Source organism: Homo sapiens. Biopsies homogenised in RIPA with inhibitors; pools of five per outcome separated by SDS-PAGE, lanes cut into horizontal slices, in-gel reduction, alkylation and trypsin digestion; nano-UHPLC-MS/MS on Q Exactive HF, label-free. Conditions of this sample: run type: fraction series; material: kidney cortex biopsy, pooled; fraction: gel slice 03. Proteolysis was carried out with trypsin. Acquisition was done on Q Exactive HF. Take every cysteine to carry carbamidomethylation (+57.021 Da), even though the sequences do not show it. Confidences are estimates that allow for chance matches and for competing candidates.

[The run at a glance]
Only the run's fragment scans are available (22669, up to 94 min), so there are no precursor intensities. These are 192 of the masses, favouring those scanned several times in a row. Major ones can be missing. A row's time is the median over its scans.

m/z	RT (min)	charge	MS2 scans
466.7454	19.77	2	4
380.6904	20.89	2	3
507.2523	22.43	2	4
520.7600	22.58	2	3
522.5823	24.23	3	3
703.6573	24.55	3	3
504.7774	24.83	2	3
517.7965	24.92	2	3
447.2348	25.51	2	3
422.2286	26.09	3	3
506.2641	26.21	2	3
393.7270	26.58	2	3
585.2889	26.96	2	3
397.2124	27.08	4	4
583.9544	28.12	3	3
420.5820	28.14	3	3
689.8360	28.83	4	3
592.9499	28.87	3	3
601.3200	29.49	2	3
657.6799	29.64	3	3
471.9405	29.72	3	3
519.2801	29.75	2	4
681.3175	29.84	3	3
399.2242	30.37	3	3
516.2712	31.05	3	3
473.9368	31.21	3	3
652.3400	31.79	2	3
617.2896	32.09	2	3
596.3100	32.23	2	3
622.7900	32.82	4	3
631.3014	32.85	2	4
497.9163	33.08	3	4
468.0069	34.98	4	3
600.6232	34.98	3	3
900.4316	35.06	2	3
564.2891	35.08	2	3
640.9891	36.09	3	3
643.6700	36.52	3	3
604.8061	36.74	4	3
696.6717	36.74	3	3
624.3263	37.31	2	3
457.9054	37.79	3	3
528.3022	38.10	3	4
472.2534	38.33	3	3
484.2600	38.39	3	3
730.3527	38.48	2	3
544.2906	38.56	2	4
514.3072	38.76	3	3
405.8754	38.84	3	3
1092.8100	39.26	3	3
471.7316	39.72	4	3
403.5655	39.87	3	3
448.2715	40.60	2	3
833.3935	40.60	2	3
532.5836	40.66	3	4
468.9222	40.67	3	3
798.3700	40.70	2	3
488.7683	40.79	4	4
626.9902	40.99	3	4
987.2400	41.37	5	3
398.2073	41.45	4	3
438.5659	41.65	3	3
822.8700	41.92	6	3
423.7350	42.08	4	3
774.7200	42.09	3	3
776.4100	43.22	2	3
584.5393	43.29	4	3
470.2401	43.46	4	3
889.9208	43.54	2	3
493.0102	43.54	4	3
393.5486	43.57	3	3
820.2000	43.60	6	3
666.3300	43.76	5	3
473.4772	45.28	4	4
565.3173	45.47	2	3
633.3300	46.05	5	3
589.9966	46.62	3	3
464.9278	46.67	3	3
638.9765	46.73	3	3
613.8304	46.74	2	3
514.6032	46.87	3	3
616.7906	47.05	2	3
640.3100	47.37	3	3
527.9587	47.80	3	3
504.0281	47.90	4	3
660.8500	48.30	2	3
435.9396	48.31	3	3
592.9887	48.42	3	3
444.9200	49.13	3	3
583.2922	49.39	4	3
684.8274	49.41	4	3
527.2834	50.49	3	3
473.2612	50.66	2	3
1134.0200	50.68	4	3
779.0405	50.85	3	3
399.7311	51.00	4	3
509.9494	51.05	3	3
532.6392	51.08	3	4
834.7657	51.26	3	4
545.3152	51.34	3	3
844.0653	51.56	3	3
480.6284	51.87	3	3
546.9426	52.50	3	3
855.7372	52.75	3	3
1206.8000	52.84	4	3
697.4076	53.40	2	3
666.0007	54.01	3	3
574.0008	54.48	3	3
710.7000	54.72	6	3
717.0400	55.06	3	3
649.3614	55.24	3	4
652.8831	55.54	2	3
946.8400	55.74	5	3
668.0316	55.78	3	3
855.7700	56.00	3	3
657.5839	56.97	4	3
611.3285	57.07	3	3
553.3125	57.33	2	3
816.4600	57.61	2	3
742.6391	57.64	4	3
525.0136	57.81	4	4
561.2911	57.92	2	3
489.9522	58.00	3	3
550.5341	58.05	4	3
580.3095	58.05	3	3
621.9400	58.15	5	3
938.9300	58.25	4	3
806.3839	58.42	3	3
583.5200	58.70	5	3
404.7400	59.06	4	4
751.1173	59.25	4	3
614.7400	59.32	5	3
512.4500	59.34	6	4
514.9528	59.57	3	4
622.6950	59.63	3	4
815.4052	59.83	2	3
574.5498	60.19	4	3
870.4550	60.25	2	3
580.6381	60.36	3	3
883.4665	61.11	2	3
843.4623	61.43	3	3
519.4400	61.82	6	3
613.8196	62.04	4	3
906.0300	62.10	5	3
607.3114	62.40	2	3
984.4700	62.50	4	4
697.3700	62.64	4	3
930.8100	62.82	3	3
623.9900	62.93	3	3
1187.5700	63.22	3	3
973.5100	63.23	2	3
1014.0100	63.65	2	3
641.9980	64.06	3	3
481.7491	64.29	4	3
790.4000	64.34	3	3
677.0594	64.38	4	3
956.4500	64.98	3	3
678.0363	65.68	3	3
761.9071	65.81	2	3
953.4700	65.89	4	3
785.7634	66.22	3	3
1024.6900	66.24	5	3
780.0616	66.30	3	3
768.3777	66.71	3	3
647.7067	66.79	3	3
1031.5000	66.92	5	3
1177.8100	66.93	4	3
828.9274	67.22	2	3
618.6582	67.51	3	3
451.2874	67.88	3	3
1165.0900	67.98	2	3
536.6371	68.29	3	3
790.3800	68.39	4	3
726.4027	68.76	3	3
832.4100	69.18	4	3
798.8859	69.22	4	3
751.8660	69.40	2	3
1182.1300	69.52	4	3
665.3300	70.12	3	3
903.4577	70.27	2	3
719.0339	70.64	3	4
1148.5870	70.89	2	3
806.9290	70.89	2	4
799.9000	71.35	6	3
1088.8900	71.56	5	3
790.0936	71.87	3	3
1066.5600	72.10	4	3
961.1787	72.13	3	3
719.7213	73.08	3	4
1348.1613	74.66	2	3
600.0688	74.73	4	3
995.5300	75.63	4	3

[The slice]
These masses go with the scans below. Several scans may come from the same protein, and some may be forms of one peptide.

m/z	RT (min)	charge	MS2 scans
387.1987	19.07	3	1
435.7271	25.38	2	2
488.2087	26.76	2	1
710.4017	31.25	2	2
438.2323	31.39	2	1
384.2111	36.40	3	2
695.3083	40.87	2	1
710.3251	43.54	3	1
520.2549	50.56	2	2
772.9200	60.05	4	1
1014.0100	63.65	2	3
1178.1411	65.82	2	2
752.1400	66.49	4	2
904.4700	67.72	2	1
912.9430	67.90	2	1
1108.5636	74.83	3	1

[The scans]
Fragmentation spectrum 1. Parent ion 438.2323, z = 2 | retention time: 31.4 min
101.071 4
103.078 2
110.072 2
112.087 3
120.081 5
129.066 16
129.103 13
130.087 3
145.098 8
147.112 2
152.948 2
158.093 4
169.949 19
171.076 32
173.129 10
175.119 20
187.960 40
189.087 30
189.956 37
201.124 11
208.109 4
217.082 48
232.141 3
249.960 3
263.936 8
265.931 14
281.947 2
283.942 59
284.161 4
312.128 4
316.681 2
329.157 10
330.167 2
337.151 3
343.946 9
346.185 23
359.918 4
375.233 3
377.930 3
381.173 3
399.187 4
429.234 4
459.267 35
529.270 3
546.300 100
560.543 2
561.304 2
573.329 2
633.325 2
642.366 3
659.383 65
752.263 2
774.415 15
Peak labels:
ion	m/z
y5	546.300
y6	659.383
b2	217.082
y4	459.267
a2	189.087
y3	346.185
y1	175.119
y7	774.415
int LS	201.124
y3-NH3	329.157
int LS-CO	173.129
precursor-H2O(2+)	429.234
y1-NH3	158.093
b4-H2O	399.187
imm(R-NH3)	112.087
y2	232.141
y5-NH3	529.270
y6-NH3	642.366
b3	330.167
Possible peptides:
#1 TDLSINGR: very strong, 99%
Source protein: Cubilin (CUBN, O60494)

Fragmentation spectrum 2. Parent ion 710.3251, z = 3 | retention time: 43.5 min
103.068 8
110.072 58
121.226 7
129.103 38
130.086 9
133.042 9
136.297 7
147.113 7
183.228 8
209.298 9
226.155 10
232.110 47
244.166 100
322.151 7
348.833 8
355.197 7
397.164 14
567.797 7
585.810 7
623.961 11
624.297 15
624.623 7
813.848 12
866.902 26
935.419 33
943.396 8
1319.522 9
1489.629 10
Peak labels:
ion	m/z
y2	244.166
imm(H)	110.072
a2	232.110
y1-H2O	129.103
y16(2+)	935.419
y15(2+)	866.902
b3	397.164
y2-H2O	226.155
y1-NH3	130.086
a1	133.042
b16(2+)	943.396
y1	147.113
y3-H2O	355.197
Possible peptides:
#1 CVHGICEDLMREQAGEPK: weak, 60%
Source protein: Cubilin (CUBN, O60494), if the peptide is right

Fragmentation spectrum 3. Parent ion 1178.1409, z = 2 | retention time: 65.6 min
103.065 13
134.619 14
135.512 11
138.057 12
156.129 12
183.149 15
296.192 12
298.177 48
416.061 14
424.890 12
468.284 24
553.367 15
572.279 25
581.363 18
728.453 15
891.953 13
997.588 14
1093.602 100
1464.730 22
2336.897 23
Peak labels:
ion	m/z
y10	1093.602
b3	298.177
y5	572.279
b5	468.284
b6	581.363
Possible peptides:
#1 SPLLGIFYGSNLPPTIISHSNK: weak, 60%
Source protein: Cubilin (CUBN, O60494), if the peptide is right

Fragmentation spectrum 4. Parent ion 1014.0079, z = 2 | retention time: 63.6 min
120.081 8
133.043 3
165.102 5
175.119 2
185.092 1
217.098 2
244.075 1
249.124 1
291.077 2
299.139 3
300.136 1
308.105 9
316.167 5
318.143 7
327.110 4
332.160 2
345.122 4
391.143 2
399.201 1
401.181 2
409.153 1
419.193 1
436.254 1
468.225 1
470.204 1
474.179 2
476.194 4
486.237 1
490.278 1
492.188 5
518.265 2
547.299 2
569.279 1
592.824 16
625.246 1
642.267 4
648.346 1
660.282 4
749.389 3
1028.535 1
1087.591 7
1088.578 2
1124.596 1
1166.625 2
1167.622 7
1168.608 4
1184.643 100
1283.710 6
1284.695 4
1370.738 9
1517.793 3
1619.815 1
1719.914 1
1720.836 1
Peak labels:
ion	m/z
y11	1184.643
y11(2+)	592.824
b2	308.105
y13	1370.738
imm(F)	120.081
y11-NH3	1167.622
y10	1087.591
y12	1283.710
int PFA	316.167
b4-H2O	492.188
imm(C(cam))	133.043
y7	749.389
b3-H2O	391.143
y11-H2O	1166.625
y5	547.299
y1	175.119
int PPLQ	436.254
y4	490.278
b3	409.153
y6	648.346
int TF	249.124
y16	1719.914
Possible peptides:
#1 FCTTFSVPPLQTTGPFAR: very strong, 99%
Source protein: Cubilin (CUBN, O60494)

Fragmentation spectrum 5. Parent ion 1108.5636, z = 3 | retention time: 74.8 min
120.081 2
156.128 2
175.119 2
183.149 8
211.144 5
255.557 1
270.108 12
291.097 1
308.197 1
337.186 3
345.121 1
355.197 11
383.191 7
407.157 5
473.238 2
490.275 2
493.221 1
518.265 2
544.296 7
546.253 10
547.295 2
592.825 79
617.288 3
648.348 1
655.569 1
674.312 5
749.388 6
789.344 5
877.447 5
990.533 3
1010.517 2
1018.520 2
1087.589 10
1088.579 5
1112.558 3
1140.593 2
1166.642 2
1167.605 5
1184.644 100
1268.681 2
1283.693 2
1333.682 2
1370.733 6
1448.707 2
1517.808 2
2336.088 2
Relative to scan 4, the neutral mass is about 1296.67 Da heavier. Recurring here: that scan's y5, y6, y7, y10, y11, y11(2+), y12 and y13.
Peak labels:
ion	m/z
y11	1184.644
y11(2+)	592.825
b3	270.108
a4	355.197
y10	1087.589
b5	546.253
int PL-CO	183.149
y10(2+)	544.296
b4	383.191
y7	749.388
y13	1370.733
b6	674.312
int PL	211.144
y11-NH3	1167.605
b7	789.344
y8	877.447
int YQD	407.157
b10	1112.558
int PLYQD	617.288
y9	990.533
y12	1283.693
y4	490.275
imm(F)	120.081
y5	547.295
y11-H2O	1166.642
y14	1517.808
y1	175.119
int PPL	308.197
y6	648.348
int GKFC	493.221
Possible peptides:
#1 DGPLYQDPLLGKFCTTFSVPPLQTTGPFAR: very strong, 99%
Source protein: Cubilin (CUBN, O60494)

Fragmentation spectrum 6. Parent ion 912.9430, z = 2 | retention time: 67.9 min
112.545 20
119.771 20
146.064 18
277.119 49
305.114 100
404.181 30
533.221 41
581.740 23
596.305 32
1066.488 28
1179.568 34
Peak labels:
ion	m/z
b2	305.114
a2	277.119
b4	533.221
y11	1179.568
b3	404.181
y10	1066.488
Possible peptides:
#1 (ac)-DFVEILDGGHEDAPLR: weak, 40%
Source protein: Cubilin (CUBN, O60494), if the peptide is right

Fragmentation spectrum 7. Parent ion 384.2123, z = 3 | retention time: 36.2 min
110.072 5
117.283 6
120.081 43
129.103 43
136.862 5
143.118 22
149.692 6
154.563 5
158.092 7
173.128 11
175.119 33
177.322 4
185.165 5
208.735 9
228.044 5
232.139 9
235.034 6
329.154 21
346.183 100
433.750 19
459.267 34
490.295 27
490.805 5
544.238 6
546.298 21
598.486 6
Compared with scan 1, this peptide measures about 275.17 Da heavier. The peaks in common include that scan's y1, y2, y3, y4 and y5.
Peak labels:
ion	m/z
y3	346.183
imm(F)	120.081
y4	459.267
y1	175.119
y5	546.298
y3-NH3	329.154
y2	232.139
y1-NH3	158.092
Possible peptides:
#1 FKTDLSINGR: very strong, 98%
Source protein: Cubilin (CUBN, O60494)

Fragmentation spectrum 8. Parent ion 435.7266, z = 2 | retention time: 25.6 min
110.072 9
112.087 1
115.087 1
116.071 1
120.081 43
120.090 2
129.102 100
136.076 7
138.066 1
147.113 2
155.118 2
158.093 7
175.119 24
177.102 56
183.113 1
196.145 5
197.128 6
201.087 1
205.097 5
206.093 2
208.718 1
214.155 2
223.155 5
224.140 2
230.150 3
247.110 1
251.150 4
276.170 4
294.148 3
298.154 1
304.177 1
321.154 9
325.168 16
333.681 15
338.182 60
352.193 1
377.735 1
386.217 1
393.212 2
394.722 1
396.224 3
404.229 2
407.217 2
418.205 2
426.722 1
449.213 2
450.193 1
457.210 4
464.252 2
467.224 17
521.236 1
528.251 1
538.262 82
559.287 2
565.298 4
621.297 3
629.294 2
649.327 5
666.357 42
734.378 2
Peak labels:
ion	m/z
y4	538.262
y2	338.182
a2	177.102
imm(F)	120.081
y5	666.357
y1	175.119
y3	467.224
y5-NH3(2+)	325.168
y5(2+)	333.681
y2-NH3	321.154
imm(Y)	136.076
y1-NH3	158.093
y5-NH3	649.327
b2	205.097
int FK	276.170
y3-H2O	449.213
b4	404.229
y6(2+)	407.217
y4-NH3	521.236
imm(R-NH3)	112.087
int AE	201.087
precursor-H2O(2+)	426.722
b4-H2O	386.217
Possible peptides:
#1 GFKAEYR: very strong, 99%
Source protein: Cubilin (CUBN, O60494)

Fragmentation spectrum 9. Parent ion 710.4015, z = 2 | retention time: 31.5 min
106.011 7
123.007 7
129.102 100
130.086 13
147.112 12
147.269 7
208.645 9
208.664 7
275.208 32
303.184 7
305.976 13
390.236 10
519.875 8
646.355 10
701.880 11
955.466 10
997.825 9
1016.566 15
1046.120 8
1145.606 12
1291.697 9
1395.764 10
Peak labels:
ion	m/z
y1-H2O	129.102
y2	275.208
y9	1016.566
y1-NH3	130.086
y1	147.112
b10	1145.606
precursor-NH3(2+)	701.880
y11(2+)	646.355
y3	390.236
y11	1291.697
Possible peptides:
#1 KFQGLQQTVDKK: strong, 90%
Source protein: Cubilin (CUBN, O60494)

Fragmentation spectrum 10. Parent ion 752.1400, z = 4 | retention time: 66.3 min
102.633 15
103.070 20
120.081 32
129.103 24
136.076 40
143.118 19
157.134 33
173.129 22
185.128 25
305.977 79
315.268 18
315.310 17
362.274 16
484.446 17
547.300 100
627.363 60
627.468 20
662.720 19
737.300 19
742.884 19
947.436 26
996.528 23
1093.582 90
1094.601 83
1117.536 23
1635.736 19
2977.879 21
Peak labels:
ion	m/z
y10(2+)	547.300
y10	1093.582
imm(Y)	136.076
imm(F)	120.081
b9	947.436
b11	1117.536
y9	996.528
b7	737.300
Possible peptides:
#1 DGGYEKSPLLGIFYGSNLPPTIISHSNK via the M+1 peak: weak, 45%
#2 DGGYEKSPLLGIFYGSN(deam)LPPTIISHSNK: very weak, 15%
Either deamidation, or the instrument picked a heavier isotope.
Source protein: Cubilin (CUBN, O60494), if the peptide is right

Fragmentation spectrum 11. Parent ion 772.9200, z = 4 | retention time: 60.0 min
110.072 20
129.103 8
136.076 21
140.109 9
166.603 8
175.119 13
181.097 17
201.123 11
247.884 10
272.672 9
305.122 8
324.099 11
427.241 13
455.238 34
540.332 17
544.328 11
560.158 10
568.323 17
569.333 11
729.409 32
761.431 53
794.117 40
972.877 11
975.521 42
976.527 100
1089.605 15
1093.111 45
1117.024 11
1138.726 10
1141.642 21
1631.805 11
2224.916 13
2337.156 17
Peak labels:
ion	m/z
y22(3+)	761.431
y21(2+)	1093.111
imm(Y)	136.076
y22(2+)	1141.642
y1	175.119
b2	324.099
y5	544.328
y5(2+)	272.672
Possible peptides:
#1 YCGVDLPPPGSTTSSKLQVLLLTDGVGRR via the M+2 peak: weak, 60%
Source protein: Cubilin (CUBN, O60494), if the peptide is right

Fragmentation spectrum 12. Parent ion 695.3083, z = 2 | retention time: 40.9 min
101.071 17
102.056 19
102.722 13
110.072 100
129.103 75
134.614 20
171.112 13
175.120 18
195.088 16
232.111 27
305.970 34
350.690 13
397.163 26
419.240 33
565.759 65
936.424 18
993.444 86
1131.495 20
Peak labels:
ion	m/z
imm(H)	110.072
y8	993.444
y9(2+)	565.759
y3	419.240
a2	232.111
b3	397.163
imm(E)	102.056
y1	175.120
y7	936.424
int HG	195.088
int GI	171.112
Possible peptides:
#1 CVHGICEDLMR: very strong, 99%
Source protein: Cubilin (CUBN, O60494)

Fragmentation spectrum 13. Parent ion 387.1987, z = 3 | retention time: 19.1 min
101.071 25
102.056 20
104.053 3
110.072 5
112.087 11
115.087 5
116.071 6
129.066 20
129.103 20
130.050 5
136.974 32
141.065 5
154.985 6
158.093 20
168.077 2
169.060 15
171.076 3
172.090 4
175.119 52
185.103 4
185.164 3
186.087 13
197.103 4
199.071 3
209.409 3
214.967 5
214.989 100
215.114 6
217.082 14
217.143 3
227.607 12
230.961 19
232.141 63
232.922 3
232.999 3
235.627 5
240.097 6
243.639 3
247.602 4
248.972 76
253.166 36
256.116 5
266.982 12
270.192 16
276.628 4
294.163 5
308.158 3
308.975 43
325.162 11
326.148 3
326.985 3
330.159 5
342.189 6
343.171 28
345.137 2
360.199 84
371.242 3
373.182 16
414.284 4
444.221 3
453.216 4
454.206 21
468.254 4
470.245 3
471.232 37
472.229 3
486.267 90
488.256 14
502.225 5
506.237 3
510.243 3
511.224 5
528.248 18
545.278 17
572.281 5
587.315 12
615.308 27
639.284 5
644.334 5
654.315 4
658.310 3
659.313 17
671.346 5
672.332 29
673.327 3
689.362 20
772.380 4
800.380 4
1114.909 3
Peak labels:
ion	m/z
b4	486.267
y3	360.199
y2	232.141
y1	175.119
y4-NH3	471.232
b2-NH3	253.166
b6	672.332
y3-NH3	343.171
b5	615.308
imm(Q)	101.071
imm(E)	102.056
y1-NH3	158.093
y5-NH3	528.248
y5	545.278
int RTD	373.182
b2	270.192
int TD	217.082
y4	488.256
int GQ	186.087
a5	587.315
imm(R-NH3)	112.087
y3-H2O	342.189
y2-NH3	215.114
a6	644.334
int RTDE	502.225
b4-H2O	468.254
b6-H2O	654.315
y3-NH3(2+)	172.090
b3	371.242
b4(2+)	243.639
y4-H2O	470.245
int TD-H2O	199.071
b5(2+)	308.158
Possible peptides:
#1 LRTDEGQQGR: very strong, 99%
Source protein: Cubilin (CUBN, O60494)

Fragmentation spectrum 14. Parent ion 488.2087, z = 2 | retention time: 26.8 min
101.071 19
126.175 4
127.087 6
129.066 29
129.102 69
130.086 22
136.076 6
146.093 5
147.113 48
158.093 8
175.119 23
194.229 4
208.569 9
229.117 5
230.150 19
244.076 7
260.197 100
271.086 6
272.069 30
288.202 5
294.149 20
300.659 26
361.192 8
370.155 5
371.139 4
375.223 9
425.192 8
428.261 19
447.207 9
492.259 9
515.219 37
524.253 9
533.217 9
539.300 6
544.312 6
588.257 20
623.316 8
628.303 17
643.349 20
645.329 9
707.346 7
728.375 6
Peak labels:
ion	m/z
y1-H2O	129.102
y1	147.113
b2-NH3	272.069
y1-NH3	130.086
y2	294.149
y4	588.257
y2-CH4SO	230.150
a1	101.071
y4-CH4SO	524.253
b4-H2O	533.217
y3	425.192
y3-CH4SO	361.192
imm(Y)	136.076
b2-H2O	271.086
b3-H2O	370.155
b3-NH3	371.139
Possible peptides:
#1 QCVYMM(ox)K: strong, 95%
Source protein: Cubilin (CUBN, O60494)

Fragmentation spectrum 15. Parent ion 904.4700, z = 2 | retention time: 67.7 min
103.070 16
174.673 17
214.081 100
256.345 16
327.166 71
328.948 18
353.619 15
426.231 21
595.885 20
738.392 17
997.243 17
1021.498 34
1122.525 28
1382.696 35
Peak labels:
ion	m/z
b2	214.081
b3	327.166
y12	1382.696
y9	1021.498
b4	426.231
Possible peptides:
#1 (ac)-GNLVFLTGSAQNIEFR: weak, 40%
Source protein: Cubilin (CUBN, O60494), if the peptide is right

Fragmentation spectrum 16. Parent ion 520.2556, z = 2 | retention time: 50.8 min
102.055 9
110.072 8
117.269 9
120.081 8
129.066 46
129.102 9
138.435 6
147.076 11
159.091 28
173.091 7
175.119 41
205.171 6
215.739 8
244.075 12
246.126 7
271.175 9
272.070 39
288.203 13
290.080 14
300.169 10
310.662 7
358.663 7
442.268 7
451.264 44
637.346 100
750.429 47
Peak labels:
ion	m/z
y4	637.346
y5	750.429
y3	451.264
y1	175.119
b2-H2O	272.070
imm(W)	159.091
b2	290.080
y2	288.203
int IW	300.169
a1	102.055
y2-NH3	271.175
y4-NH3(2+)	310.662
Possible peptides:
#1 ECIWYIR: very strong, 99%
Source protein: Cubilin (CUBN, O60494)

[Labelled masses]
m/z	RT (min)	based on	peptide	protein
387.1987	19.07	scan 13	LRTDEGQQGR	CUBN
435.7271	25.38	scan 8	GFKAEYR	CUBN
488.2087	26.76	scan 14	QCVYMM(ox)K	CUBN
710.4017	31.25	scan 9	KFQGLQQTVDKK	CUBN
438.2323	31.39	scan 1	TDLSINGR	CUBN
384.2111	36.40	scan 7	FKTDLSINGR	CUBN
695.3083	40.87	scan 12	CVHGICEDLMR	CUBN
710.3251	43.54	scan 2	CVHGICEDLMREQAGEPK (uncertain)	CUBN, if the peptide is right
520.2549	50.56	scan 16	ECIWYIR	CUBN
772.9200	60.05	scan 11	YCGVDLPPPGSTTSSKLQVLLLTDGVGRR via the M+2 peak (uncertain)	CUBN, if the peptide is right
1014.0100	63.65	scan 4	FCTTFSVPPLQTTGPFAR	CUBN
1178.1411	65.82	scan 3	SPLLGIFYGSNLPPTIISHSNK (uncertain)	CUBN, if the peptide is right
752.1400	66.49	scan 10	DGGYEKSPLLGIFYGSNLPPTIISHSNK via the M+1 peak (only a guess)	CUBN, if the peptide is right
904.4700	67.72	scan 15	(ac)-GNLVFLTGSAQNIEFR (only a guess)	CUBN, if the peptide is right
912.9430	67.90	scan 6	(ac)-DFVEILDGGHEDAPLR (only a guess)	CUBN, if the peptide is right
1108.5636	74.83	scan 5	DGPLYQDPLLGKFCTTFSVPPLQTTGPFAR	CUBN

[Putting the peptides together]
- Scans 1, 4, 5, 7, 8, 9, 12, 13, 14 and 16: 10 peptides of Cubilin (CUBN, O60494). These scans cover residues 123-134, 225-235, 652-681, 733-739, 1259-1275, 1416-1422 and 1488-1497 of its 3623 residues. Scans 2, 3, 6, 10, 11 and 15 may belong here too.